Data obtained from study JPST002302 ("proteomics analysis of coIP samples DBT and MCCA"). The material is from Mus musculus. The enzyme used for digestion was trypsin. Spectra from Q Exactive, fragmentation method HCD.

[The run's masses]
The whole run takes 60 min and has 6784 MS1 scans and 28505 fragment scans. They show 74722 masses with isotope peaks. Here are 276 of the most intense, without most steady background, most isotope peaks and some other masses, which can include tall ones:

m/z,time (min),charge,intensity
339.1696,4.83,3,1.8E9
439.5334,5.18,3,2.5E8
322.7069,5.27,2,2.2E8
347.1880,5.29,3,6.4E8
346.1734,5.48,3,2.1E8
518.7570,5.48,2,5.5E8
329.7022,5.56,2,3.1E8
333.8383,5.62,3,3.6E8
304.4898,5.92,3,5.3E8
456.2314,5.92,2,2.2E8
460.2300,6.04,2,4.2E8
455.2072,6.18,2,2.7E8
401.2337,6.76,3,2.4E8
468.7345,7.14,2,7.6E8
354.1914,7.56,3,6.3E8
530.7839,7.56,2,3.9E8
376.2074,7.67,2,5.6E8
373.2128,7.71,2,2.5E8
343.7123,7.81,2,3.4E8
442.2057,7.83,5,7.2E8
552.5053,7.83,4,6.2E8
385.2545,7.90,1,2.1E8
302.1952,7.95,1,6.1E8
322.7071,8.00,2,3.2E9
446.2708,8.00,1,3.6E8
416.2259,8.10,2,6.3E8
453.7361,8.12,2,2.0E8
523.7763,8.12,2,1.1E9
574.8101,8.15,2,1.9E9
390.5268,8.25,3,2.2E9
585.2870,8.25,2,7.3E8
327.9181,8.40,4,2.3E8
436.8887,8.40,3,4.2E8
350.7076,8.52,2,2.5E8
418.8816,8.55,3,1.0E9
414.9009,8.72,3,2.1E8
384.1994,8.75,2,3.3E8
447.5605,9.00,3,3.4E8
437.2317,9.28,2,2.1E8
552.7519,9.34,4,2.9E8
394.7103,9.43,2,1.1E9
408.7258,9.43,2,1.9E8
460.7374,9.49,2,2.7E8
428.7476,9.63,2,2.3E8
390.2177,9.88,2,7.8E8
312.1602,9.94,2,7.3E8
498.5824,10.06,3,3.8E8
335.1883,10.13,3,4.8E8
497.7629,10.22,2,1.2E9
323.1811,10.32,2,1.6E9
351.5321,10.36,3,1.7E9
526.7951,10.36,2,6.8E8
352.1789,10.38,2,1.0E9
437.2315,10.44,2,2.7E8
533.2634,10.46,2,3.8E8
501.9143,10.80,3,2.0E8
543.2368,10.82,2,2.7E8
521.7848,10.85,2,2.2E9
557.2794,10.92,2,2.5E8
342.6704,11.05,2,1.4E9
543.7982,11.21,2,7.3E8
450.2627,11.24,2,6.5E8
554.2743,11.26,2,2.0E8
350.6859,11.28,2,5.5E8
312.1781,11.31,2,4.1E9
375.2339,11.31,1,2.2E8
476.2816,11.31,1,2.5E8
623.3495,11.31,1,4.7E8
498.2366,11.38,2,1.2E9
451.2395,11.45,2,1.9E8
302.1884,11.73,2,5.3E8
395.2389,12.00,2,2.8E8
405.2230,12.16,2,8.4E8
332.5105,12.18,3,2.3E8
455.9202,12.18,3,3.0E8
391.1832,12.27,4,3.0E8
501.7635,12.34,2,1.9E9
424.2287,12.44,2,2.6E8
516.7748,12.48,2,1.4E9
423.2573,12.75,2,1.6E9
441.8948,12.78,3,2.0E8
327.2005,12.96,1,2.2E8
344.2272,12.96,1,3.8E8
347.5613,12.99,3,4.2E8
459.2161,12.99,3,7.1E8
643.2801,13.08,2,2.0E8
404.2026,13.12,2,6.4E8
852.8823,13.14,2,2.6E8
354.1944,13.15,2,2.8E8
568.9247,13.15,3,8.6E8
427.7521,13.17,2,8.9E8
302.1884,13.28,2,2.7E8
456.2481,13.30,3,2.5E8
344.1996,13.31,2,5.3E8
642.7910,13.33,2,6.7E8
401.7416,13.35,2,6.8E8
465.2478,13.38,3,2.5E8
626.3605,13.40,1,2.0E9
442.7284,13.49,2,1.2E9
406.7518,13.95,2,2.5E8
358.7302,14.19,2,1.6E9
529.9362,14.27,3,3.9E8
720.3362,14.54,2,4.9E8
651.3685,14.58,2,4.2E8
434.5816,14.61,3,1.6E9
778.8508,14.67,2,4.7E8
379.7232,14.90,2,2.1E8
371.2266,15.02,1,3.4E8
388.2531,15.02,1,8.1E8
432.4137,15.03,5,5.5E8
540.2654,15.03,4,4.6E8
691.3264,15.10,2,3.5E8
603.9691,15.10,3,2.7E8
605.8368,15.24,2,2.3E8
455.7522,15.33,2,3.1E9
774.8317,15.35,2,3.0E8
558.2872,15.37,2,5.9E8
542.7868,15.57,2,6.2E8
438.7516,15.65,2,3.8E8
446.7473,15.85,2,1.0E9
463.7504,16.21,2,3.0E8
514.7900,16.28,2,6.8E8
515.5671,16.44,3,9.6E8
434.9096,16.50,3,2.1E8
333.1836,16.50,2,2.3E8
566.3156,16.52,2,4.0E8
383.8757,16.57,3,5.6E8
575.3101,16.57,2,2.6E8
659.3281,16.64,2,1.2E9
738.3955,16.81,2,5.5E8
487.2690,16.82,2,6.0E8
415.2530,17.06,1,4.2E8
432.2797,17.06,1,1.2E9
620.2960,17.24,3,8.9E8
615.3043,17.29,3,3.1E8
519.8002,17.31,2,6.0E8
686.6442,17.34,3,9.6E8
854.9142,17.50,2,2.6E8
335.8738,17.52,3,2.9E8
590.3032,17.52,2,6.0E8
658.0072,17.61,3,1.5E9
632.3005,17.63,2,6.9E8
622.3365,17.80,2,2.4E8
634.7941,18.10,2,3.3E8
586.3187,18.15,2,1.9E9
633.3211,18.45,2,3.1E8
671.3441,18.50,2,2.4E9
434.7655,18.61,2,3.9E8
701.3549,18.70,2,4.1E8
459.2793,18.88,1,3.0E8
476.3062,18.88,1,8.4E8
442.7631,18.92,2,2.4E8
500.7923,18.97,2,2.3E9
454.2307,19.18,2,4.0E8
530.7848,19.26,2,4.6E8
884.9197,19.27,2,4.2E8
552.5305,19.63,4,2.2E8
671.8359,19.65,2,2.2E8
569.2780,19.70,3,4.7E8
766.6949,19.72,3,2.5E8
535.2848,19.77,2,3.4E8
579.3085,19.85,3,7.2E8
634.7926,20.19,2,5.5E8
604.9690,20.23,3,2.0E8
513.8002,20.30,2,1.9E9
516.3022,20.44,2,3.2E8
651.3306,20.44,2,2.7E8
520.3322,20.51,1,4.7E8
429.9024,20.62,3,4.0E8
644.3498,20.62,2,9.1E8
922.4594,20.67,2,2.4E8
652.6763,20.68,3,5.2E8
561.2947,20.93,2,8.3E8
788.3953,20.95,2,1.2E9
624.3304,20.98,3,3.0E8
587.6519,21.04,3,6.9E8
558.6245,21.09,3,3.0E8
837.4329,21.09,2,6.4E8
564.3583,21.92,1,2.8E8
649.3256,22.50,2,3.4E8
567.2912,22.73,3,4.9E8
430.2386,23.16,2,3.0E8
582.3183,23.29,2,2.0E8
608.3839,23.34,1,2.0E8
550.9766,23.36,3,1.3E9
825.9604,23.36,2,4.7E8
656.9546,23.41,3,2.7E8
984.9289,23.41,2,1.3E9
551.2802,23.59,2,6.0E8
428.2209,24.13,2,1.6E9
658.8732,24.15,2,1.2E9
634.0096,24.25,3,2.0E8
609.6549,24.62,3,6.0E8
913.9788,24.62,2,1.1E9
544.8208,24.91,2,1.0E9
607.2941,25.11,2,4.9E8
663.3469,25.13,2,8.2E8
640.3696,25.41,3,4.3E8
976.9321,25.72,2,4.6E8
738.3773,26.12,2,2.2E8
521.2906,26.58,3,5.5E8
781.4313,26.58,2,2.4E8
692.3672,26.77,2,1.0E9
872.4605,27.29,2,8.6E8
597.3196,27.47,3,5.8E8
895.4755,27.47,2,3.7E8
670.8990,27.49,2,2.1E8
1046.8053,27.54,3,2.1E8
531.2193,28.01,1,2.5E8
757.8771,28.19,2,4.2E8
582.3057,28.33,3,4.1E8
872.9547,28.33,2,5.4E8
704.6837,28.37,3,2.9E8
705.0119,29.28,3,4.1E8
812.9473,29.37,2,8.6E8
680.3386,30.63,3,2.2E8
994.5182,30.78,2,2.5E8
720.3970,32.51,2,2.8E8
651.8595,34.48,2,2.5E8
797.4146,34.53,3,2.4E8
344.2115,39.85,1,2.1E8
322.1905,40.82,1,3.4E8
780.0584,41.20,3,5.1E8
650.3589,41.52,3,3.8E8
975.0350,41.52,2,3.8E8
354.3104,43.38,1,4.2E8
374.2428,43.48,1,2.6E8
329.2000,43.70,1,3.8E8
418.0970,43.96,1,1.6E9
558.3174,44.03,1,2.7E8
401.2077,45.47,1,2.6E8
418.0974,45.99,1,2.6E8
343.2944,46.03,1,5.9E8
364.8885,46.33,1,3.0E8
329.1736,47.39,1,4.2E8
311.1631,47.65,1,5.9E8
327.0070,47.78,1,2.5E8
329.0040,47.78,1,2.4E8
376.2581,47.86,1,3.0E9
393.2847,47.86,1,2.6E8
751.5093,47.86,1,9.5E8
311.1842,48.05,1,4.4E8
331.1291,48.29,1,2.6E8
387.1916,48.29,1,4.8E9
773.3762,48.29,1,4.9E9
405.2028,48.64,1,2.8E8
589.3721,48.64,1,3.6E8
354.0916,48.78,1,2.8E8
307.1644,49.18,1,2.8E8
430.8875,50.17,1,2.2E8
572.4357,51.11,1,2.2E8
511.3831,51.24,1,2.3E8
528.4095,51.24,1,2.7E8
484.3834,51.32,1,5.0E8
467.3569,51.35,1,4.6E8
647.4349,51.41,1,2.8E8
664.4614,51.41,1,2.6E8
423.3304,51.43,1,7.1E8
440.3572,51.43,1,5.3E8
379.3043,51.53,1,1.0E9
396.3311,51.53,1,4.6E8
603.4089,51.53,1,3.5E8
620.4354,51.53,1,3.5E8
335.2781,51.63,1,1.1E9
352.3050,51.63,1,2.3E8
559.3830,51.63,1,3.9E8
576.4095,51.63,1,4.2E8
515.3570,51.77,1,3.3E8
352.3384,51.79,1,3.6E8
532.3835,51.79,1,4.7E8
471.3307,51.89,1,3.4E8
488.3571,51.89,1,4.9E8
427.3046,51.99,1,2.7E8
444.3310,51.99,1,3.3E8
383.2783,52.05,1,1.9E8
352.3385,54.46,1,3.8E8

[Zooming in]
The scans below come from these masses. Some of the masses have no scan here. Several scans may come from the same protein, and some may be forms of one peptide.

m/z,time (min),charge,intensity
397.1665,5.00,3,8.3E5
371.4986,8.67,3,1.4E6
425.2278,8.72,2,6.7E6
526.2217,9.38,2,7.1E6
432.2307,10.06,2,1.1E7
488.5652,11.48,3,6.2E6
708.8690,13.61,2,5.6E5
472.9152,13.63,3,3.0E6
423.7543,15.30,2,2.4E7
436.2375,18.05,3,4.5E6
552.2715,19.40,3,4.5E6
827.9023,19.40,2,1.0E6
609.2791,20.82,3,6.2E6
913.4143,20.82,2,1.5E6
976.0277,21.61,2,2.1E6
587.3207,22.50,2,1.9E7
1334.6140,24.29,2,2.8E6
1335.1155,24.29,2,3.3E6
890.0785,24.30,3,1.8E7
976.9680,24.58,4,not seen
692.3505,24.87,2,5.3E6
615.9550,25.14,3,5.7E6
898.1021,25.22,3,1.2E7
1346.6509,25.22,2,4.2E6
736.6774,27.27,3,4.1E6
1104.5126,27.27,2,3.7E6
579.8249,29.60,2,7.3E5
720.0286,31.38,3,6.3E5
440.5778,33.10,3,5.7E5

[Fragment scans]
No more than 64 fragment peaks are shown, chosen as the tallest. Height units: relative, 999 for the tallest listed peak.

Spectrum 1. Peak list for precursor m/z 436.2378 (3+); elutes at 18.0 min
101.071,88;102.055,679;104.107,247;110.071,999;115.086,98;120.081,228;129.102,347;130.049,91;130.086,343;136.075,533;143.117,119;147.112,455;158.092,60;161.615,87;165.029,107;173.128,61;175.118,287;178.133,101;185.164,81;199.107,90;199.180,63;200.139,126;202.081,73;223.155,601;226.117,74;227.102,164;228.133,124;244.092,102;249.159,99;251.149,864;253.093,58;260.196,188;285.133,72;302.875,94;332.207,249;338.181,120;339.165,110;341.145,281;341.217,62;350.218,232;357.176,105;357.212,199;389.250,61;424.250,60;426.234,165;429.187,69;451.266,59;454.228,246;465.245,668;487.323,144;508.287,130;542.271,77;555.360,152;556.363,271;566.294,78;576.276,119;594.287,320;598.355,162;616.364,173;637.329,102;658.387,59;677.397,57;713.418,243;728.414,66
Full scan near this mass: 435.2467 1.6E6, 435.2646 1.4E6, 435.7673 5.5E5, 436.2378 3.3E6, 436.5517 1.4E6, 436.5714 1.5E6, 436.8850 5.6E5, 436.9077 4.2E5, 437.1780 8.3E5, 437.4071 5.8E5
ID: TIVSTAQISETR at M+1
Confidence in the match: 40%
Alternative assignments: WVRLDADYLR 20%
The fragments do not clearly separate these candidates.
Protein: Titin (Ttn, A2ASS6), if the peptide is right
Assignments for the first candidate: immonium Q = 101.071 | immonium E = 102.055 | y1-NH3 = 158.092 | y1 = 175.118

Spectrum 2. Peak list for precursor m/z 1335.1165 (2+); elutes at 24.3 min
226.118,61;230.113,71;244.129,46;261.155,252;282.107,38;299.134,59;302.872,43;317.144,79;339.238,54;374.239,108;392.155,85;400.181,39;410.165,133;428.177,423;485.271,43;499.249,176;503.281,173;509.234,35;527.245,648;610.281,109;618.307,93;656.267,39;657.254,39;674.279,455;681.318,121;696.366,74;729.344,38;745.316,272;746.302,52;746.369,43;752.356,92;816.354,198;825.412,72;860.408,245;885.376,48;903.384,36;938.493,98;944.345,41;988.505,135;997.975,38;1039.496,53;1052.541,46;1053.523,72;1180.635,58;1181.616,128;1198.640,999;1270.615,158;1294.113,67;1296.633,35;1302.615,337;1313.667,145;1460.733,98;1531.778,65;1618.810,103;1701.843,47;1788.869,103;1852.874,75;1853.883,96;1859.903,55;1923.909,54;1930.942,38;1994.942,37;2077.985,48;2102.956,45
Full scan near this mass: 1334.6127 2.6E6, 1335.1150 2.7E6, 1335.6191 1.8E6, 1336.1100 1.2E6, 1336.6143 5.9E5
ID: QSTQVM[Oxidation]AASMSAFDPLKNQDEINK
Confidence in the match: 80%
Alternative assignments: QSTQVMAASM[Oxidation]SAFDPLKNQDEINK 10%
Too few site-determining ions to place the modification firmly.
Protein: TFG protein (Tfg, Q9Z1A1)
Assignments for the first candidate: internal TQ = 230.113 | y2-NH3 = 244.129 | y2 = 261.155 | b3-H2O = 299.134 | b3 = 317.144 | internal PLK = 339.238 | y3 = 374.239 | b4-NH3 = 428.177 | y4-H2O = 485.271 | y4 = 503.281 | b5-NH3 = 527.245 | y5 = 618.307 | b6-NH3 = 674.279 | internal PLKNQD = 696.366 | y6-NH3 = 729.344 | b7-NH3 = 745.316 | y6 = 746.369 | b8-NH3 = 816.354 | y7 = 860.408 | b9-NH3 = 903.384 | y8 = 988.505 | y10-H2O = 1180.635 | y10-NH3 = 1181.616 | y10 = 1198.640 | y11-NH3 = 1296.633 | y11 = 1313.667 | y12 = 1460.733 | y13 = 1531.778 | y14 = 1618.810 | b18-CH4SO = 1859.903

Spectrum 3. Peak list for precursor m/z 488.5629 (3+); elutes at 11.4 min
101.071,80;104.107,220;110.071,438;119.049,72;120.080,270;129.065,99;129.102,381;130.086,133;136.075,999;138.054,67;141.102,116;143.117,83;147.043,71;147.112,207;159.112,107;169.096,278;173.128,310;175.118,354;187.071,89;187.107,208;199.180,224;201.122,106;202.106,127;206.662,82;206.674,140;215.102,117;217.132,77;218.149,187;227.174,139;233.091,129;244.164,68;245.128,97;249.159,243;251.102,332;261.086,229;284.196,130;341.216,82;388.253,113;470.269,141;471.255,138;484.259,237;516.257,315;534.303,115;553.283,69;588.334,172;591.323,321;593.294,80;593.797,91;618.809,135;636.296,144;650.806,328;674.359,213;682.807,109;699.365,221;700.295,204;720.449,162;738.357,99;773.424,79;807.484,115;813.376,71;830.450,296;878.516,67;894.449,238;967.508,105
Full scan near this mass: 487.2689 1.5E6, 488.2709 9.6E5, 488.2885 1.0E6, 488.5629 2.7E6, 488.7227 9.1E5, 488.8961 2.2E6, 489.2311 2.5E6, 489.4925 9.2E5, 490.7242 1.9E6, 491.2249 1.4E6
ID: VDAM[Oxidation]HGVM[Oxidation]GPYVR
Confidence in the match: 99%
Protein: Phosphoglucomutase-like protein 5 (Pgm5, Q8BZF8)
Assignments: immonium H = 110.071 | immonium Y = 136.075 | y1 = 175.118 | a2 = 187.107 | b2 = 215.102 | y9-CH4SO 2+ = 484.259 | y9 2+ = 516.257 | y4 = 534.303 | y5 = 591.323 | y12-CH4SO 2+ = 650.806 | y6-CH4SO = 674.359 | y12 2+ = 682.807 | y6 = 738.357 | y7-CH4SO = 773.424 | y8-CH4SO = 830.450 | y8 = 894.449 | y9-CH4SO = 967.508

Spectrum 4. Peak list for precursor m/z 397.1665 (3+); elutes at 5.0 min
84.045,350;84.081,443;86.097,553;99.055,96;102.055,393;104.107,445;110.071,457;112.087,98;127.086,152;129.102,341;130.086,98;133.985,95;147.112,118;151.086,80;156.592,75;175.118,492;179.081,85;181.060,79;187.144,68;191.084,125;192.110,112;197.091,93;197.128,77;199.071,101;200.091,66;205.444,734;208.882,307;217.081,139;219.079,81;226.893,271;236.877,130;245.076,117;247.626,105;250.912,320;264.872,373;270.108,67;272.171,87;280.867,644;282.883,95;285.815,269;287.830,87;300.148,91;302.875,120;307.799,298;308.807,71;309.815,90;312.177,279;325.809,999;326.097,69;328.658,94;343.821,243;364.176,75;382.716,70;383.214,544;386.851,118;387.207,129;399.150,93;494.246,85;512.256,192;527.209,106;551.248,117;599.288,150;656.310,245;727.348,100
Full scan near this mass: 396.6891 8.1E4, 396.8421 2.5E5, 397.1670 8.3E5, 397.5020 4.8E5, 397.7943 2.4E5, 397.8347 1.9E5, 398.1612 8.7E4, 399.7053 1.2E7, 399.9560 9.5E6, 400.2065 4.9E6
ID: M[Oxidation]ADEAGSEAHR
Confidence in the match: 99%
Protein: Fibrinogen alpha chain (Fga, E9PV24)
Assignments: immonium E-H2O = 84.045 | immonium E = 102.055 | immonium H = 110.071 | immonium R-NH3 = 112.087 | y2 2+ = 156.592 | y1 = 175.118 | a2 = 191.084 | y3 2+ = 192.110 | b2 = 219.079 | y4-H2O 2+ = 247.626 | b3-CH4SO = 270.108 | y5 2+ = 300.148 | y2 = 312.177 | y6 2+ = 328.658 | y7 2+ = 364.176 | y3 = 383.214 | b4-CH4SO = 399.150 | y4-H2O = 494.246 | y4 = 512.256 | b6-CH4SO = 527.209 | y5 = 599.288 | y6 = 656.310 | y7 = 727.348

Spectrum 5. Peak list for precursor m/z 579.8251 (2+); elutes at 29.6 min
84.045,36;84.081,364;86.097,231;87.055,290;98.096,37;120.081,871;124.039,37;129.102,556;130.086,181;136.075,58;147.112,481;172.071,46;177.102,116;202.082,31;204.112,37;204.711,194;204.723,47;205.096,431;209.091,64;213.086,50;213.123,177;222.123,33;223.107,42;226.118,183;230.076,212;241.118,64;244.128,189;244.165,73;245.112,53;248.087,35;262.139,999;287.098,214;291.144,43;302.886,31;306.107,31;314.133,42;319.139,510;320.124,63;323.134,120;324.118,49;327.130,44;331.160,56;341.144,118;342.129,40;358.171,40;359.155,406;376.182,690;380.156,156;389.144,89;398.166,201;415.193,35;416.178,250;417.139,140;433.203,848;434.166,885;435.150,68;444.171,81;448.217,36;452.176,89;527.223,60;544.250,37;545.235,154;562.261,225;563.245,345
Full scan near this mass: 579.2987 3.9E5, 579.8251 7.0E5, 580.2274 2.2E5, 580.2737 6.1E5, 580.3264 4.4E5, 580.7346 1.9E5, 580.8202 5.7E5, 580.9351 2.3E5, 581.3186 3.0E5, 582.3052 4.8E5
ID: not identified

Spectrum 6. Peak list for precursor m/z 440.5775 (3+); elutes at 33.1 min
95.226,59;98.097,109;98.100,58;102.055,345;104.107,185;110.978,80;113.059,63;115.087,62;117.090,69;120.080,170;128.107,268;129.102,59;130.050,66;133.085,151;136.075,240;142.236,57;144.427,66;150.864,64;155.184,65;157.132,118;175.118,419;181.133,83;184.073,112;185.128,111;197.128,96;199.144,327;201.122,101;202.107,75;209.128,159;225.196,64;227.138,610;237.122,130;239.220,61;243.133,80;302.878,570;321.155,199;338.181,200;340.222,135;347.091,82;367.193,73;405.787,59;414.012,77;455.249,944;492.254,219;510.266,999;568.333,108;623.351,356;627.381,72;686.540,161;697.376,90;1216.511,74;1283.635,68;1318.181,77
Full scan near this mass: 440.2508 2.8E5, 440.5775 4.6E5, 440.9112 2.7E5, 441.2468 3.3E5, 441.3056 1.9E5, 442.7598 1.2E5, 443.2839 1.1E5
ID: [Acetyl]-LALDLEIATYR
Confidence in the match: 70%
Alternative assignments: [Acetyl]-LALDIEIATYR 20%
These differ only by I and L, which have the same mass.
Protein: Keratin, type II cytoskeletal 1 (KRT1, P04264, Homo sapiens) (or a close relative), a common contaminant
Assignments for the first candidate: immonium E = 102.055 | a1 = 128.107 | immonium Y = 136.075 | internal AL-CO = 157.132 | y1 = 175.118 | internal AL = 185.128 | a2 = 199.144 | b2-H2O = 209.128 | b2 = 227.138 | internal LE = 243.133 | y2-NH3 = 321.155 | y2 = 338.181 | b3 = 340.222 | b4 = 455.249 | y4-H2O = 492.254 | y4 = 510.266 | b5 = 568.333 | y5 = 623.351 | b6 = 697.376

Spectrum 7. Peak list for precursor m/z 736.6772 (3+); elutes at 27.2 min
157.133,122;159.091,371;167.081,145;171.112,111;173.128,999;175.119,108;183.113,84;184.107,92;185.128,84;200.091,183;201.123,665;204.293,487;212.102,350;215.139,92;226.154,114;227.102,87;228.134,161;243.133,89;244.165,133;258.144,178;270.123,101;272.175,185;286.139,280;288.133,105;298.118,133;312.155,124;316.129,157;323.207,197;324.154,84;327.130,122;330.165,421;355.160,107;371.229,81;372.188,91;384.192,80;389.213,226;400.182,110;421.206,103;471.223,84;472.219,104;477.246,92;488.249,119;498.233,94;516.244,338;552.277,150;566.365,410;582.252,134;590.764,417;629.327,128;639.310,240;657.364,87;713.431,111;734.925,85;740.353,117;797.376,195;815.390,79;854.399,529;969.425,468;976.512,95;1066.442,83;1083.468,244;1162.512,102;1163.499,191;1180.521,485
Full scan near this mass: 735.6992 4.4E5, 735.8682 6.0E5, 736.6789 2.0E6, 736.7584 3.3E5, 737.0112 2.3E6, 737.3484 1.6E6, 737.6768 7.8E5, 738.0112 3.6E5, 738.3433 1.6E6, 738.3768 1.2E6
ID: SLEWIGDINPNN[Deamidated]GGTSYNQK
Confidence in the match: 98%
Protein: Ig heavy chain V region AC38 205.12 (P06330)
Assignments: immonium W = 159.091 | internal IG = 171.112 | a2 = 173.128 | b2-H2O = 183.113 | internal NP-CO = 184.107 | b2 = 201.123 | internal NP = 212.102 | internal LE-CO = 215.139 | internal IN = 228.134 | internal LE = 243.133 | y2-NH3 = 258.144 | internal IGD = 286.139 | internal EW-CO = 288.133 | internal EW-H2O = 298.118 | b3-H2O = 312.155 | internal EW = 316.129 | internal PNN[Deamidated] = 327.130 | b3 = 330.165 | y3-NH3 = 372.188 | y3 = 389.213 | internal GDIN = 400.182 | internal WIGD = 472.219 | a4 = 488.249 | b4-H2O = 498.233 | b4 = 516.244 | y4 = 552.277 | y11-NH3 2+ = 582.252 | y11 2+ = 590.764 | b5 = 629.327 | y5 = 639.310 | y6 = 740.353 | y7 = 797.376 | y8 = 854.399 | y9 = 969.425 | y10-NH3 = 1066.442 | y10 = 1083.468 | y11-H2O = 1162.512 | y11-NH3 = 1163.499 | y11 = 1180.521

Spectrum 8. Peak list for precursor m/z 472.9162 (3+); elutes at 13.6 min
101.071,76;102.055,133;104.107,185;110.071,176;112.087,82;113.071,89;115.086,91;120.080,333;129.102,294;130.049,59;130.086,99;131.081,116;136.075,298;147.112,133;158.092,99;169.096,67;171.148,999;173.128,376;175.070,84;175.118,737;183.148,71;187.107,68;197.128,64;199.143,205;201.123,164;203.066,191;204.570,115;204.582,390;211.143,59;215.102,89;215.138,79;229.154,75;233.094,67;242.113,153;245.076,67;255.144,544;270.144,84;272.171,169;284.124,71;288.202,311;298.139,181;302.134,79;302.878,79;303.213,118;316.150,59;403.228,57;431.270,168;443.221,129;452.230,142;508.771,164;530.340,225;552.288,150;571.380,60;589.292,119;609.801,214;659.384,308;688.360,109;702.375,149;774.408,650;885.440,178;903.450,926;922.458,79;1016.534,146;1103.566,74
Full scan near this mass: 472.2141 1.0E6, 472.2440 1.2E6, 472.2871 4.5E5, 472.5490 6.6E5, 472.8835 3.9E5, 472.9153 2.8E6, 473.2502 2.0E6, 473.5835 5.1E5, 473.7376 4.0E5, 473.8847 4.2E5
ID: VVDSIEDEVQKR
Confidence in the match: 99%
Protein: Phenylalanine--tRNA ligase alpha subunit (Farsa, Q8C0C7)
Assignments: immonium Q = 101.071 | immonium E = 102.055 | immonium R-NH3 = 112.087 | y1-NH3 = 158.092 | a2 = 171.148 | internal SI-CO = 173.128 | internal DS-CO = 175.070 | y1 = 175.118 | internal VD-CO = 187.107 | b2 = 199.143 | internal SI = 201.123 | internal DS = 203.066 | internal VD = 215.102 | internal ED = 245.076 | internal VDS-H2O = 284.124 | internal DSI-H2O = 298.139 | internal VDS = 302.134 | y2 = 303.213 | internal DSI = 316.150 | y3 = 431.270 | y7-H2O 2+ = 443.221 | y7 2+ = 452.230 | y8 2+ = 508.771 | y4 = 530.340 | y9 2+ = 552.288 | y10 2+ = 609.801 | y5 = 659.384 | y6 = 774.408 | y7-H2O = 885.440 | y7 = 903.450 | y8 = 1016.534 | y9 = 1103.566

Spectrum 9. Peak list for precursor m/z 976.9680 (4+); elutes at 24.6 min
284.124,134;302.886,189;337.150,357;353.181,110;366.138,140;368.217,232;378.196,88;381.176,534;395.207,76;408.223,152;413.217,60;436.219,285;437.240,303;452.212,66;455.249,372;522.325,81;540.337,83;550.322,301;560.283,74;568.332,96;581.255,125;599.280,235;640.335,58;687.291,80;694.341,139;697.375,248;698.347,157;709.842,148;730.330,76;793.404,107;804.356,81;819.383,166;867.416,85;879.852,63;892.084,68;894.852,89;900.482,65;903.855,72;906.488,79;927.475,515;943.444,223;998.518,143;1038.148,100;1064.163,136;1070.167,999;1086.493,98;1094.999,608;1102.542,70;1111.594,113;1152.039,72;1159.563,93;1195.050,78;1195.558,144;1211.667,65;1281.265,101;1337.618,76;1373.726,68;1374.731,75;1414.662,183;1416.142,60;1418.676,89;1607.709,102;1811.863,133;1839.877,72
ID: [Delta:H(2)C(2)]-LLDSLEPPGEPGPSTSIPENDTVDGREEKPAASDSSGK
Confidence in the match: 40%
Protein: TFG protein (Tfg, Q9Z1A1), if the peptide is right
Assignments: internal PGE = 284.124 | b3 = 368.217 | y4 = 378.196 | internal EPPG = 381.176 | b4-H2O = 437.240 | b4 = 455.249 | a5 = 540.337 | b5-H2O = 550.322 | b5 = 568.332 | b6 = 697.375 | y14 2+ = 709.842 | y21 3+ = 730.330 | y9 = 819.383 | y17 2+ = 867.416 | y26 3+ = 892.084 | y28 3+ = 943.444 | y32 3+ = 1070.167 | y21-NH3 2+ = 1086.493 | y21 2+ = 1094.999 | y23 2+ = 1195.050 | y23 2+ M+1 = 1195.558 | y26 2+ = 1337.618 | y28 2+ = 1414.662 | y14 = 1418.676

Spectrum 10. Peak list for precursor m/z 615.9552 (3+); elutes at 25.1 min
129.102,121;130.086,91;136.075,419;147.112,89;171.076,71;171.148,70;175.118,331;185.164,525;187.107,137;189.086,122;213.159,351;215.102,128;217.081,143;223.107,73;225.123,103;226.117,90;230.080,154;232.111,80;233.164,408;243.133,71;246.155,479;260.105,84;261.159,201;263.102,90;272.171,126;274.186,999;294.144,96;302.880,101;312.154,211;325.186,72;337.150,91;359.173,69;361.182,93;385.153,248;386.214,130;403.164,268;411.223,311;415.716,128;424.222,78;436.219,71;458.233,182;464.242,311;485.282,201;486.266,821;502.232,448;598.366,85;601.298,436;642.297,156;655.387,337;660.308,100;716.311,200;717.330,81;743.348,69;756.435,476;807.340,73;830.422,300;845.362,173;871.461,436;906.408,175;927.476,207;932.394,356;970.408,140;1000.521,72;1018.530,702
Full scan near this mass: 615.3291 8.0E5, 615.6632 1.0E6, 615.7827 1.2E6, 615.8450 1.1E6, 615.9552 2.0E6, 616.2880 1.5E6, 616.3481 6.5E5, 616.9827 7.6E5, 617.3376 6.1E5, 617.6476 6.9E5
ID: [Acetyl]-VTC[Carbamidomethyl]VVVDVSEDDPDVR
Confidence in the match: 90%
Protein: a variant or close relative of Ighg protein (Ighg, Q91Z05)
Assignments: y1 = 175.118 | b2-H2O = 225.123 | b2 = 243.133 | y2 = 274.186 | internal PDV = 312.154 | internal C[Carbamidomethyl]VV = 359.173 | b3-H2O = 385.153 | b3 = 403.164 | y4 = 486.266 | b4 = 502.232 | b5 = 601.298 | y7 = 845.362 | y8 = 932.394

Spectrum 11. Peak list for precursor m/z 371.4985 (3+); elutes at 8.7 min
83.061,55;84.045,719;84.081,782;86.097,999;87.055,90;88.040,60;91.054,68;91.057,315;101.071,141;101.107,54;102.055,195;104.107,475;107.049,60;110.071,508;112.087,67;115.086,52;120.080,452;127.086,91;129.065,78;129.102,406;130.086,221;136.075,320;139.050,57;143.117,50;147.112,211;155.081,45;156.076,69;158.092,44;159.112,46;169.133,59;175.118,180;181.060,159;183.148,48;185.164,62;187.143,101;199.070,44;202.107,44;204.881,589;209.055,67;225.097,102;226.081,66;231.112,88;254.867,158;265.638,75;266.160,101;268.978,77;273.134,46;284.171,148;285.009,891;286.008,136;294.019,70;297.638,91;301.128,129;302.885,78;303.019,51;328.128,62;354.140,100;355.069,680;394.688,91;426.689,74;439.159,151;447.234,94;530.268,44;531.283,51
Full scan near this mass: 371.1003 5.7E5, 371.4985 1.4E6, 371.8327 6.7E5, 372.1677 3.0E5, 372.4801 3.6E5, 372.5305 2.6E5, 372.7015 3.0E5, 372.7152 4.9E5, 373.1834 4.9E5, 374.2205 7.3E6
ID: QNEFM[Oxidation]YHK
Confidence in the match: 98%
Protein: Histone-lysine N-methyltransferase Smyd1 (Smyd1, P97443)
Assignments: immonium E-H2O = 84.045 | immonium K-NH3 = 84.081 | immonium N = 87.055 | a1 = 101.071 | immonium K = 101.107 | immonium E = 102.055 | immonium H = 110.071 | immonium F = 120.080 | y1-H2O = 129.102 | y1-NH3 = 130.086 | immonium Y = 136.075 | y1 = 147.112 | b2-H2O = 225.097 | b2-NH3 = 226.081 | y4-CH4SO 2+ = 265.638 | y2-H2O = 266.160 | y2 = 284.171 | y4 2+ = 297.638 | b3-H2O = 354.140 | y6-H2O 2+ = 426.689 | y3 = 447.234 | y4-CH4SO = 530.268

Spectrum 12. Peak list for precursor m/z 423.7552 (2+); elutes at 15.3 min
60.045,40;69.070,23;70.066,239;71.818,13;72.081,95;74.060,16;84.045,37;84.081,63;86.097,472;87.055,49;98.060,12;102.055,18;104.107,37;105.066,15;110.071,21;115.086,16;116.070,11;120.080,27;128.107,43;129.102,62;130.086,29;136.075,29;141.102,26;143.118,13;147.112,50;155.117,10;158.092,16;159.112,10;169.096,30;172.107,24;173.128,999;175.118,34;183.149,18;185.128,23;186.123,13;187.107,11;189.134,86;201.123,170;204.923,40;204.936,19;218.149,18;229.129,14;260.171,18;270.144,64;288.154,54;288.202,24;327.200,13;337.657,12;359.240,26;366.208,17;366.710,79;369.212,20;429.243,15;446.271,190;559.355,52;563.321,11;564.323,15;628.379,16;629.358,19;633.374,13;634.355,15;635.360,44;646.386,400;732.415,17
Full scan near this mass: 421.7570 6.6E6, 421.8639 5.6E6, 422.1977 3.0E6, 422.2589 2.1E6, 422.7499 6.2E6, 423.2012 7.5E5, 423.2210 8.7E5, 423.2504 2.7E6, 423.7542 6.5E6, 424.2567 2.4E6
ID: SISISVAR[Methyl]
Confidence in the match: 90%
Protein: Keratin, type II cytoskeletal 1 (KRT1, P04264, Homo sapiens) (or a close relative), a common contaminant
Assignments: a1 = 60.045 | immonium V = 72.081 | immonium L/I = 86.097 | internal SV-CO = 159.112 | internal SV-H2O = 169.096 | y1-NH3 = 172.107 | a2 = 173.128 | internal SV = 187.107 | y1 = 189.134 | b2 = 201.123 | y2 = 260.171 | b3-H2O = 270.144 | b3 = 288.154 | y3 = 359.240 | y4-NH3 = 429.243 | y4 = 446.271 | y5 = 559.355 | y6-H2O = 628.379 | y6-NH3 = 629.358 | y6 = 646.386

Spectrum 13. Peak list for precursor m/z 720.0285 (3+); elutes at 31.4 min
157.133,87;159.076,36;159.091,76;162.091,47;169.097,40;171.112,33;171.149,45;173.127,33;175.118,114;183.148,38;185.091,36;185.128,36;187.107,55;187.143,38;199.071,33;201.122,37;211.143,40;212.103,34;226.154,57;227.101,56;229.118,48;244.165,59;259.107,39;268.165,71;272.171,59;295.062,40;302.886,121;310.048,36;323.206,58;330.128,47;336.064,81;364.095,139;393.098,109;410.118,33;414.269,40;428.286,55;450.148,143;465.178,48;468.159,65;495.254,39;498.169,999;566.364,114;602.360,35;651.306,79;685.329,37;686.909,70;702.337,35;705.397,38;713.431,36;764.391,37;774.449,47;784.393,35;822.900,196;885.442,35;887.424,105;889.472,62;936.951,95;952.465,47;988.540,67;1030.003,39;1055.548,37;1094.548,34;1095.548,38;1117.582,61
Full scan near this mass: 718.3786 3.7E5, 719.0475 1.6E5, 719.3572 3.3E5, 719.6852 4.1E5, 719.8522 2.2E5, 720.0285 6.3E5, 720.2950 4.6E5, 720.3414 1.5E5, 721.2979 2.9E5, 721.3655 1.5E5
ID: VSVVEPGNFIAATSLYSPER with a sodium ion in place of a proton (+21.982 Da); the site is not settled
Confidence in the match: 40%
Protein: D-beta-hydroxybutyrate dehydrogenase, mitochondrial (Bdh1, Q80XN0), if the peptide is right
Assignments: b2-H2O = 169.097 | y1 = 175.118 | b2 = 187.107 | b3-H2O = 268.165 | y5 = 651.306 | y6 = 764.391 | y16 2+ = 887.424 | y17 2+ = 936.951 | y8 = 952.465 | y19 2+ = 1030.003 | y10 = 1094.548 | y10 M+1 = 1095.548

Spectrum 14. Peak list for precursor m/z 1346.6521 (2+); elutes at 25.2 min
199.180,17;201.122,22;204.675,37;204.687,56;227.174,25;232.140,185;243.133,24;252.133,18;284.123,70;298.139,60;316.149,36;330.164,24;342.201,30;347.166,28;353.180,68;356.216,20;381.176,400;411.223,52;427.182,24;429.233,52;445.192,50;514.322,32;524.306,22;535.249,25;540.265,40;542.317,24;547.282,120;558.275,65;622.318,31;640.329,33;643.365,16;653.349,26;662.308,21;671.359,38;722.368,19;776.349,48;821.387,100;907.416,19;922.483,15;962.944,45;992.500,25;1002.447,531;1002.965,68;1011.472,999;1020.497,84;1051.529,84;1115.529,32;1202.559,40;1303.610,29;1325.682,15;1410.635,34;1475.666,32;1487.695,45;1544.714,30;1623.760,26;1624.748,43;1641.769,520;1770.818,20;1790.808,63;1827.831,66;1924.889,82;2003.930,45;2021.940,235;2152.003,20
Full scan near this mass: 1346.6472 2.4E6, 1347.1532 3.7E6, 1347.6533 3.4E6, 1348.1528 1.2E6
ID: LLDSLEPPGEPGPSTSIPENDTVDGR
Confidence in the match: 99%
Protein: TFG protein (Tfg, Q9Z1A1)
Assignments: a2 = 199.180 | internal SL = 201.122 | b2 = 227.174 | y2 = 232.140 | internal LE = 243.133 | internal PPG = 252.133 | internal PGE = 284.123 | internal LDS-H2O = 298.139 | internal LDS = 316.149 | internal SLE = 330.164 | b3 = 342.201 | y3 = 347.166 | internal EPPG = 381.176 | b4-H2O = 411.223 | b4 = 429.233 | internal DSLE = 445.192 | a5 = 514.322 | b5-H2O = 524.306 | internal PPGEPG = 535.249 | b5 = 542.317 | y5 = 547.282 | a6 = 643.365 | b6-H2O = 653.349 | y6 = 662.308 | b6 = 671.359 | y7 = 776.349 | y16 2+ = 821.387 | b9 = 922.483 | y19 2+ = 962.944 | y9 = 1002.447 | y20-NH3 2+ = 1002.965 | y20 2+ = 1011.472 | b10 = 1051.529 | y10 = 1115.529 | y11 = 1202.559 | y12 = 1303.610 | y14 = 1487.695 | y15 = 1544.714 | y16-H2O = 1623.760 | y16-NH3 = 1624.748 | y16 = 1641.769 | y17 = 1770.818 | y18 = 1827.831 | y19 = 1924.889 | y20-H2O = 2003.930 | y20 = 2021.940

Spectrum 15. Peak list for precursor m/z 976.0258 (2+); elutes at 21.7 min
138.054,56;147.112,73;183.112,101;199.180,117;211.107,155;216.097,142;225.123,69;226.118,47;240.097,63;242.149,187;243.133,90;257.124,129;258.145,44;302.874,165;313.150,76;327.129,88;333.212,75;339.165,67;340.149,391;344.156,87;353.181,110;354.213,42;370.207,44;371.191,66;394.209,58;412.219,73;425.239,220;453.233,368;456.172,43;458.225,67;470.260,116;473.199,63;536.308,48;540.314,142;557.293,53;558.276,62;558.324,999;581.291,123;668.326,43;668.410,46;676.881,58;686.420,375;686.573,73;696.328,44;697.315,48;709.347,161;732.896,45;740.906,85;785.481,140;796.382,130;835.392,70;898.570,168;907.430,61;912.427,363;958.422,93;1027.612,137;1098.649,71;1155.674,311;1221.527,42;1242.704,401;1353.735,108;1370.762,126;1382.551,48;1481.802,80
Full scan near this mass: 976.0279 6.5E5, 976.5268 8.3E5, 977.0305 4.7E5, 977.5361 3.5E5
ID: EVQLQ[Ammonia-loss]QSGAELVKPGASVK
Confidence in the match: 45%
Alternative assignments: EVQ[Ammonia-loss]LQQSGAELVKPGASVK 30%
Too few site-determining ions to place the modification firmly.
Protein: Immunoglobulin heavy variable 14-2 (Ighv14-2, A0A075B5R7), if the peptide is right
Assignments for the first candidate: y1 = 147.112 | b2-H2O = 211.107 | internal QS = 216.097 | internal LQ[Ammonia-loss] = 225.123 | internal PGA = 226.118 | internal Q[Ammonia-loss]Q = 240.097 | internal QL = 242.149 | internal EL = 243.133 | internal ASV = 258.145 | internal PGAS = 313.150 | internal Q[Ammonia-loss]QS = 327.129 | y3 = 333.212 | b3-H2O = 339.165 | b3-NH3 = 340.149 | internal QSGA = 344.156 | internal QLQ[Ammonia-loss] = 353.181 | internal KPGA = 354.213 | internal GAEL = 371.191 | internal PGASV = 412.219 | b4-NH3 = 453.233 | b4 = 470.260 | y6-H2O = 540.314 | y6 = 558.324 | b5 = 581.291 | y7-H2O = 668.410 | y14-H2O 2+ = 676.881 | y7 = 686.420 | b6 = 709.347 | y8 = 785.481 | b7 = 796.382 | b8-H2O = 835.392 | y9 = 898.570 | y10 = 1027.612 | y11 = 1098.649 | y12 = 1155.674 | y13 = 1242.704 | y14-NH3 = 1353.735 | y14 = 1370.762 | y15 = 1481.802

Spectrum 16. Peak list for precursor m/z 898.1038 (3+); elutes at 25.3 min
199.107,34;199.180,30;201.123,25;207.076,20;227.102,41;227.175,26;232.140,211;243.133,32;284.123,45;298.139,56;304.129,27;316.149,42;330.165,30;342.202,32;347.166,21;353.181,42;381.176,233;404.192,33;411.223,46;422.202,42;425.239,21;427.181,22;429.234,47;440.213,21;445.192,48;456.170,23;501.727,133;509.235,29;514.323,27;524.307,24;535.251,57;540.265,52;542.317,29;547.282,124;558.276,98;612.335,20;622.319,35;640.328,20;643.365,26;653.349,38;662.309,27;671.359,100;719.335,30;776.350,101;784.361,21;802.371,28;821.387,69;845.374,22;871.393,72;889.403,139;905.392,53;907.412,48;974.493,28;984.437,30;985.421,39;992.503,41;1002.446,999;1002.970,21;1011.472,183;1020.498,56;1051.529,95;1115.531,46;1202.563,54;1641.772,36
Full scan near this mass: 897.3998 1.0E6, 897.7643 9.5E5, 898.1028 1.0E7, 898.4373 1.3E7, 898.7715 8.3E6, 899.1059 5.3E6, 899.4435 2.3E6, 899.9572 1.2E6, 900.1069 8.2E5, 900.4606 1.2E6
Same neutral mass as scan 14, at another charge and at about the same time. Shared peaks include scan 14's y6, y7, y9, y10, y11, y16, y16 2+ and y20 2+.
ID: LLDSLEPPGEPGPSTSIPENDTVDGR
Confidence in the match: 99%
Protein: TFG protein (Tfg, Q9Z1A1)
Assignments: internal EP-CO = 199.107 | a2 = 199.180 | internal SL = 201.123 | internal EP = 227.102 | b2 = 227.175 | y2 = 232.140 | internal LE = 243.133 | internal PGE = 284.123 | internal LDS-H2O = 298.139 | internal LDS = 316.149 | internal SLE = 330.165 | b3 = 342.202 | y3 = 347.166 | internal EPPG = 381.176 | b4-H2O = 411.223 | b4 = 429.234 | internal PGPST = 440.213 | internal DSLE = 445.192 | internal PEND = 456.170 | y9 2+ = 501.727 | a5 = 514.323 | b5-H2O = 524.307 | internal PPGEPG = 535.251 | b5 = 542.317 | y5 = 547.282 | a6 = 643.365 | b6-H2O = 653.349 | y6 = 662.309 | b6 = 671.359 | y7 = 776.350 | y16 2+ = 821.387 | y8 = 905.392 | y9-H2O = 984.437 | y9-NH3 = 985.421 | y9 = 1002.446 | y20 2+ = 1011.472 | b10 = 1051.529 | y10 = 1115.531 | y11 = 1202.563 | y16 = 1641.772

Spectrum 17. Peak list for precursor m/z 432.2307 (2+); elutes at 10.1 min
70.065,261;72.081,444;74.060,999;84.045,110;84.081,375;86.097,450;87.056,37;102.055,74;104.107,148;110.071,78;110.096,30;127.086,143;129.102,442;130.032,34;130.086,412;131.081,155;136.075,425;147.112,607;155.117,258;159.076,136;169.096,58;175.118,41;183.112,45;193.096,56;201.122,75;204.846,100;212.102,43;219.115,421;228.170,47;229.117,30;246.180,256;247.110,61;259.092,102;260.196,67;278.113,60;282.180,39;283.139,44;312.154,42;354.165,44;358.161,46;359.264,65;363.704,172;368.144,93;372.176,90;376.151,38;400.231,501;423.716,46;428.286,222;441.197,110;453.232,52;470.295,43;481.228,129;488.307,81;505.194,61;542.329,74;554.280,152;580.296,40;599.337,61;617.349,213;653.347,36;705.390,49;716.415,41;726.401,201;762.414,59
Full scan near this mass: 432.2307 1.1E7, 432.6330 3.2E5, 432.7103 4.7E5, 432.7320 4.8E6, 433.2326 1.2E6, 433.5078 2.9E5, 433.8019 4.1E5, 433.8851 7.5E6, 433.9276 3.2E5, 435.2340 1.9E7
ID: M[Oxidation]VEEIVK
Confidence in the match: 99%
Protein: Fibrinogen gamma chain (Fgg, Q8VCM7)
Assignments: immonium V = 72.081 | immonium E-H2O = 84.045 | immonium K-NH3 = 84.081 | immonium L/I = 86.097 | immonium E = 102.055 | y1-H2O = 129.102 | y1-NH3 = 130.086 | y1 = 147.112 | b2-CH4SO = 183.112 | a2 = 219.115 | y2-H2O = 228.170 | y2 = 246.180 | b2 = 247.110 | b3-CH4SO = 312.154 | internal EEI-H2O = 354.165 | internal VEE = 358.161 | y3 = 359.264 | internal EEI = 372.176 | b3 = 376.151 | parent-CH4SO 2+ = 400.231 | parent-NH3 2+ = 423.716 | b4-CH4SO = 441.197 | y4-H2O = 470.295 | y4 = 488.307 | b4 = 505.194 | b5-CH4SO = 554.280 | y5-H2O = 599.337 | y5 = 617.349 | b6-CH4SO = 653.347 | y6 = 716.415

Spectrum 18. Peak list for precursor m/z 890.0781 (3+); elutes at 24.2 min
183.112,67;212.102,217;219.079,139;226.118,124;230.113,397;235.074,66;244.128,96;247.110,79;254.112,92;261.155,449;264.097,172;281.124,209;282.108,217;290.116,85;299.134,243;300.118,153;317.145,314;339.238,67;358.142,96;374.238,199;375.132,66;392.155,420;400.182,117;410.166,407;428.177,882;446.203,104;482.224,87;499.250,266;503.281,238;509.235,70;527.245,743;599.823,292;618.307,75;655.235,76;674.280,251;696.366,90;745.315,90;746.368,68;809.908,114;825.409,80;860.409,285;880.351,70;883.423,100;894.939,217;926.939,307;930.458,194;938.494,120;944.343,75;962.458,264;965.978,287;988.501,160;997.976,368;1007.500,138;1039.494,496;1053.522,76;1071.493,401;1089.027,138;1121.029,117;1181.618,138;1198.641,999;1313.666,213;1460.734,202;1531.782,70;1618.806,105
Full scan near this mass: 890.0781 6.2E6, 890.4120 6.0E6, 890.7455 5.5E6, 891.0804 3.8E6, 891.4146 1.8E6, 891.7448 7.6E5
ID: [Gln->pyro-Glu]-QSTQVM[Oxidation]AASM[Oxidation]SAFDPLKNQDEINK
Confidence in the match: 99%
Protein: TFG protein (Tfg, Q9Z1A1)
Assignments: internal TQ-H2O = 212.102 | internal M[Oxidation]A = 219.079 | internal TQ = 230.113 | internal SM[Oxidation] = 235.074 | y2-NH3 = 244.128 | internal VM[Oxidation] = 247.110 | y2 = 261.155 | b3-H2O = 282.108 | internal M[Oxidation]AA = 290.116 | internal STQ-H2O = 299.134 | b3 = 300.118 | internal STQ = 317.145 | internal PLK = 339.238 | y3 = 374.238 | a4 = 400.182 | b4-H2O = 410.166 | b4 = 428.177 | internal QVM[Oxidation]A = 446.203 | a5 = 499.250 | y4 = 503.281 | b5-H2O = 509.235 | b5 = 527.245 | y10 2+ = 599.823 | y5 = 618.307 | b6 = 674.280 | internal PLKNQD = 696.366 | b7 = 745.315 | y6 = 746.368 | y14 2+ = 809.908 | y7 = 860.409 | y15 2+ = 883.423 | y16-CH4SO 2+ = 894.939 | y16 2+ = 926.939 | y17-CH4SO 2+ = 930.458 | y17 2+ = 962.458 | y18-CH4SO 2+ = 965.978 | y8 = 988.501 | y18 2+ = 997.976 | y19-CH4SO 2+ = 1039.494 | y19 2+ = 1071.493 | y20-CH4SO 2+ = 1089.027 | y20 2+ = 1121.029 | y10-NH3 = 1181.618 | y10 = 1198.641 | y11 = 1313.666 | y12 = 1460.734 | y13 = 1531.782 | y14 = 1618.806

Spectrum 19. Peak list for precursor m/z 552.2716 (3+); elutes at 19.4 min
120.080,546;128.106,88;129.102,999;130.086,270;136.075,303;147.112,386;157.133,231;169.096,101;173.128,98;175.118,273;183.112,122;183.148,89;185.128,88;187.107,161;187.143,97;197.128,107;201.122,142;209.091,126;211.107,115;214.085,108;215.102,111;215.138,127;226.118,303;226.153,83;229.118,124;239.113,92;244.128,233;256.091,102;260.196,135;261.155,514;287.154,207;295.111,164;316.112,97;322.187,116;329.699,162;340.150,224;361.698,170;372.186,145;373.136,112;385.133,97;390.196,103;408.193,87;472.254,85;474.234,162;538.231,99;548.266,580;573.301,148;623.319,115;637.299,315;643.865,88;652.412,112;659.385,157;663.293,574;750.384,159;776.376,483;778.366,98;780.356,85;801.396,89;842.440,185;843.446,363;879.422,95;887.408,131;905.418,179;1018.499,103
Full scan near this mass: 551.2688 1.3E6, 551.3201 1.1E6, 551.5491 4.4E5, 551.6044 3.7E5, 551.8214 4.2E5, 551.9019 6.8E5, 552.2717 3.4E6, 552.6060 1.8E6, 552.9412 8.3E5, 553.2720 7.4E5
ID: VDKFM[Oxidation]IELDGTENK
Confidence in the match: 99%
Protein: Beta-enolase (Eno3, P21550)
Assignments: immonium F = 120.080 | y1-H2O = 129.102 | y1-NH3 = 130.086 | y1 = 147.112 | a2 = 187.107 | internal LD-CO = 201.122 | b2 = 215.102 | internal LD = 229.118 | y2-NH3 = 244.128 | y2 = 261.155 | internal FM[Oxidation] = 295.111 | y3-H2O = 372.186 | y3 = 390.196 | internal FM[Oxidation]I = 408.193 | b4-H2O = 472.254 | internal DKFM[Oxidation] = 538.231 | y5 = 548.266 | b5-CH4SO = 573.301 | b5 = 637.299 | y6 = 663.293 | b6 = 750.384 | y7 = 776.376 | y13 2+ = 778.366 | b7 = 879.422 | y8-H2O = 887.408 | y8 = 905.418 | y9 = 1018.499

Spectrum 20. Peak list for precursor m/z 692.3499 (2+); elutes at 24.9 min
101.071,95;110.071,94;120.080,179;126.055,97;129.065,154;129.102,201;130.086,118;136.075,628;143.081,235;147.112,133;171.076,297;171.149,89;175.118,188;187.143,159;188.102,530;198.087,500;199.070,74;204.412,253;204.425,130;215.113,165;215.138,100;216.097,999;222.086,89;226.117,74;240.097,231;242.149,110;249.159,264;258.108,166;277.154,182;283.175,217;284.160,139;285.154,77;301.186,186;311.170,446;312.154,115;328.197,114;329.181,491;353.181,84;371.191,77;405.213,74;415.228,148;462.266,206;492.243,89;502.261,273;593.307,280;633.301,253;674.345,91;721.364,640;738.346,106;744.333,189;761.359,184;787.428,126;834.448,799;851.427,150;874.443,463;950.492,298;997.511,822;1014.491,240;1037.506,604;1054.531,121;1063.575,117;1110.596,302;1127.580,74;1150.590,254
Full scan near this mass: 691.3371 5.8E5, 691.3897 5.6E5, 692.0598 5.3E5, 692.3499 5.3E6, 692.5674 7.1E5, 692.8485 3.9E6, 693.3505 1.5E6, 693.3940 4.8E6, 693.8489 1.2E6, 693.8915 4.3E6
ID: NTLYLE[Carbamidomethyl]MSSLR
Confidence in the match: 75%
Protein: a variant or close relative of Ighg protein (Ighg, Q91Z05), if the peptide is right
Assignments: immonium Y = 136.075 | y1 = 175.118 | internal TL-CO = 187.143 | a2 = 188.102 | b2-H2O = 198.087 | b2-NH3 = 199.070 | internal TL = 215.138 | b2 = 216.097 | internal LY-CO = 249.159 | internal LY = 277.154 | a3 = 301.186 | b3-H2O = 311.170 | b3-NH3 = 312.154 | b3 = 329.181 | y4 = 462.266 | b4 = 492.243 | y5 = 593.307 | y6-H2O = 761.359 | y7-H2O = 874.443 | y8-H2O = 1037.506 | y9-H2O = 1150.590

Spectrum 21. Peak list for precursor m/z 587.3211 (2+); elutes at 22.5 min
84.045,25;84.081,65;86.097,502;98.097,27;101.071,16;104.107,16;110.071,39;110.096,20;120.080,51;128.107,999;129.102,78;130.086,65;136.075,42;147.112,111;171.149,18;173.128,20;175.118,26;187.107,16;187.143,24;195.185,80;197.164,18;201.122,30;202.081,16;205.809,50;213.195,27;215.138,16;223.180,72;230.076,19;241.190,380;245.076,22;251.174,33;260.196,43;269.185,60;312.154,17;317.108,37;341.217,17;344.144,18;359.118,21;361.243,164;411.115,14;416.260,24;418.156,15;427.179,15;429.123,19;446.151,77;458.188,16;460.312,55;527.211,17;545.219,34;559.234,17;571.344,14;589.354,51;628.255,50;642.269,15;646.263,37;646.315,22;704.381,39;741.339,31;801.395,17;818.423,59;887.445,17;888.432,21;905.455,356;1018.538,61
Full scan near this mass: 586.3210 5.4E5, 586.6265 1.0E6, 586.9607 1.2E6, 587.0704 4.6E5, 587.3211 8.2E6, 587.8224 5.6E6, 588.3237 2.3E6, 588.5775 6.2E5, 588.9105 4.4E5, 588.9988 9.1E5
ID: [Acetyl]-LLSNDEVTIK
Confidence in the match: 85%
Protein: TFG protein (Tfg, Q9Z1A1)
Assignments: immonium E-H2O = 84.045 | immonium K-NH3 = 84.081 | immonium L/I = 86.097 | a1 = 128.107 | y1-H2O = 129.102 | y1-NH3 = 130.086 | y1 = 147.112 | internal LS-CO = 173.128 | internal TI-CO = 187.143 | internal LS = 201.122 | internal SN = 202.081 | internal TI = 215.138 | internal ND = 230.076 | a2 = 241.190 | internal DE = 245.076 | b2-H2O = 251.174 | y2 = 260.196 | b2 = 269.185 | internal SND = 317.108 | internal DEV = 344.144 | internal NDE = 359.118 | y3 = 361.243 | internal SNDE = 446.151 | internal NDEV = 458.188 | y4 = 460.312 | y5-H2O = 571.344 | y5 = 589.354 | y6 = 704.381 | y7-NH3 = 801.395 | y7 = 818.423 | y8-H2O = 887.445 | y8-NH3 = 888.432 | y8 = 905.455 | y9 = 1018.538

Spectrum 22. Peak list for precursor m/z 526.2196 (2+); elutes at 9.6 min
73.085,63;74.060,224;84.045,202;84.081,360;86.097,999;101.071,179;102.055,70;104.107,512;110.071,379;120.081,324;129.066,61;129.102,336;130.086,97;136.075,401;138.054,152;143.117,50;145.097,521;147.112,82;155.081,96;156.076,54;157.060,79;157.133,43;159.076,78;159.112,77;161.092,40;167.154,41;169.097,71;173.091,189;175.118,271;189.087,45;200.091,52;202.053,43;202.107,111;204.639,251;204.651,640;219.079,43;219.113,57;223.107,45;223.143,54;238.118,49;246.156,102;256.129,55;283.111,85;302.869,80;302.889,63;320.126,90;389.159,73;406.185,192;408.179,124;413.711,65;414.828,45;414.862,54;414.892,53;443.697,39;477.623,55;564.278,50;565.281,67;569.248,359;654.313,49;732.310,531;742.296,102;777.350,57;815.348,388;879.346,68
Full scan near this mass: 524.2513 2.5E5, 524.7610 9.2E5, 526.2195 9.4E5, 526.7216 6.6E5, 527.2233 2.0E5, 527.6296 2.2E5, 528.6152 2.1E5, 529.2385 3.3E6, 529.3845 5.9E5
ID: TAM[Oxidation]YYC[Carbamidomethyl]AR
Confidence in the match: 99%
Protein: Ighg protein (Ighg, Q91Z05)
Assignments: a1 = 74.060 | immonium Y = 136.075 | a2 = 145.097 | b2-H2O = 155.081 | b2 = 173.091 | y1 = 175.118 | y2 = 246.156 | b3-CH4SO = 256.129 | b3 = 320.126 | y3-NH3 = 389.159 | y3 = 406.185 | y4 = 569.248 | y5 = 732.310 | y6-CH4SO = 815.348 | y6 = 879.346

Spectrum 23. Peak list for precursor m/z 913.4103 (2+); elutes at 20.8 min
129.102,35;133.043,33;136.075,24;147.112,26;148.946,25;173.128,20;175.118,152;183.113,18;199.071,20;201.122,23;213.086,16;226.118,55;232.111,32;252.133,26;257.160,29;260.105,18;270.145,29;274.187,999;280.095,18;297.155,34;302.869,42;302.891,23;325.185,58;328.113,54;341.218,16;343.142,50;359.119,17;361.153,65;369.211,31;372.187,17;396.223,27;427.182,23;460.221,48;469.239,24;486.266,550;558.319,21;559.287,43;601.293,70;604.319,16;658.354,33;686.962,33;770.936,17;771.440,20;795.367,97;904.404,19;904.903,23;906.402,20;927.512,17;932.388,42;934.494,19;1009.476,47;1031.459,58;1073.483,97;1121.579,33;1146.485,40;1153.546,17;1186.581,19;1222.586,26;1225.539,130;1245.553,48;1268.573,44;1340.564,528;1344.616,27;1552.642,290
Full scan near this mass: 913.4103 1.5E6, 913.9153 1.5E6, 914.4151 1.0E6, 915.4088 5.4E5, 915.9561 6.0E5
Relative to scan 10, this peptide measures about 20.04 Da lighter. Shared peaks include that scan's y1, y2, y4 and y8.
ID: VTC[Carbamidomethyl]VVVDVSEDDPDVR and a sodium ion in place of a proton (+21.982 Da), position not fixed by the fragments
Confidence in the match: 90%
Protein: a variant or close relative of Ighg protein (Ighg, Q91Z05)
Assignments: immonium C(cam) = 133.043 | a2 = 173.128 | y1 = 175.118 | b2-H2O = 183.113 | b2 = 201.122 | internal DP = 213.086 | internal C[Carbamidomethyl]V-CO = 232.111 | y2-NH3 = 257.160 | internal C[Carbamidomethyl]V = 260.105 | y2 = 274.187 | internal DDP = 328.113 | b3-H2O = 343.142 | b3 = 361.153 | y3-NH3 = 372.187 | internal DPDV = 427.182 | b4 = 460.221 | y4-NH3 = 469.239 | y4 = 486.266 | b5 = 559.287 | y5 = 601.293 | b6 = 658.354 | b7 = 795.367 | parent-H2O 2+ = 904.404 | parent-NH3 2+ = 904.903 | y8 = 932.388 | y9 = 1031.459 | b11 = 1225.539 | b12 = 1340.564 | b14 = 1552.642

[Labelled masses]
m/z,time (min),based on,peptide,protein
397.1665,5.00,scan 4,M[Oxidation]ADEAGSEAHR,Fga
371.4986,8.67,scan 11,QNEFM[Oxidation]YHK,Smyd1
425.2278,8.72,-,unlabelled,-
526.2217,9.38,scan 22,TAM[Oxidation]YYC[Carbamidomethyl]AR,Ighg
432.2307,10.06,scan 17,M[Oxidation]VEEIVK,Fgg
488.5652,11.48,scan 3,VDAM[Oxidation]HGVM[Oxidation]GPYVR,Pgm5
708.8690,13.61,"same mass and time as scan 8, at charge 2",VVDSIEDEVQKR,Farsa
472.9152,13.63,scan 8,VVDSIEDEVQKR,Farsa
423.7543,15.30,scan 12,SISISVAR[Methyl],"KRT1 of Homo sapiens (or a close relative), a contaminant"
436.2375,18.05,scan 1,TIVSTAQISETR at M+1 (only a guess),"Ttn, if the peptide is right"
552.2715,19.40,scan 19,VDKFM[Oxidation]IELDGTENK,Eno3
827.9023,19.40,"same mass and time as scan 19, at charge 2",VDKFM[Oxidation]IELDGTENK,Eno3
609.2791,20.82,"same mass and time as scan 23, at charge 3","VTC[Carbamidomethyl]VVVDVSEDDPDVR and a sodium ion in place of a proton (+21.982 Da), position not fixed by the fragments",a variant or close relative of Ighg
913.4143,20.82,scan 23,VTC[Carbamidomethyl]VVVDVSEDDPDVR + a sodium ion in place of a proton (+21.982 Da) (site open),a variant or close relative of Ighg
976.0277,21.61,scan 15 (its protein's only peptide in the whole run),EVQLQ[Ammonia-loss]QSGAELVKPGASVK (only a guess),"Ighv14-2, if the peptide is right (rests on one peptide)"
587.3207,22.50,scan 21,[Acetyl]-LLSNDEVTIK,Tfg
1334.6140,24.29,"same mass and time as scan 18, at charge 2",[Gln->pyro-Glu]-QSTQVM[Oxidation]AASM[Oxidation]SAFDPLKNQDEINK,Tfg
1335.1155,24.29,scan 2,QSTQVM[Oxidation]AASMSAFDPLKNQDEINK (site uncertain),Tfg
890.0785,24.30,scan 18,[Gln->pyro-Glu]-QSTQVM[Oxidation]AASM[Oxidation]SAFDPLKNQDEINK,Tfg
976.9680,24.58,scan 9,[Delta:H(2)C(2)]-LLDSLEPPGEPGPSTSIPENDTVDGREEKPAASDSSGK (only a guess),"Tfg, if the peptide is right"
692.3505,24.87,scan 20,NTLYLE[Carbamidomethyl]MSSLR (uncertain),"a variant or close relative of Ighg, if the peptide is right"
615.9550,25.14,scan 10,[Acetyl]-VTC[Carbamidomethyl]VVVDVSEDDPDVR,a variant or close relative of Ighg
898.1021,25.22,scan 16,LLDSLEPPGEPGPSTSIPENDTVDGR,Tfg
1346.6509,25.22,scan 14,LLDSLEPPGEPGPSTSIPENDTVDGR,Tfg
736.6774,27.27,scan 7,SLEWIGDINPNN[Deamidated]GGTSYNQK,Ig heavy chain V region AC38 205.12 (P06330)
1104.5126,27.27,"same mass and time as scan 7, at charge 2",SLEWIGDINPNN[Deamidated]GGTSYNQK,Ig heavy chain V region AC38 205.12 (P06330)
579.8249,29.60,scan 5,unlabelled,-
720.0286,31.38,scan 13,VSVVEPGNFIAATSLYSPER with a sodium ion in place of a proton (+21.982 Da) (unlocalised) (only a guess),"Bdh1, if the peptide is right"
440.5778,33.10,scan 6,[Acetyl]-LALDLEIATYR (I or L uncertain),"KRT1 of Homo sapiens (or a close relative), a contaminant"

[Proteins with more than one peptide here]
- Scans 2, 14, 16, 18 and 21: 3 peptides of TFG protein (Tfg, Q9Z1A1). These scans cover residues 48-57, 119-144 and 157-180 of its 397 residues. Scan 9 may belong here too.
- Scans 6 and 12: 2 peptides of Keratin, type II cytoskeletal 1 (KRT1, P04264, Homo sapiens), a common contaminant. These scans cover residues 75-82 and 473-483 of its 644 residues. 1 of the peptides could also come from a close relative.
- Scans 10, 22 and 23: 2 peptides of Ighg protein (Ighg, Q91Z05) or of its close relatives. Scan 20 may belong here too.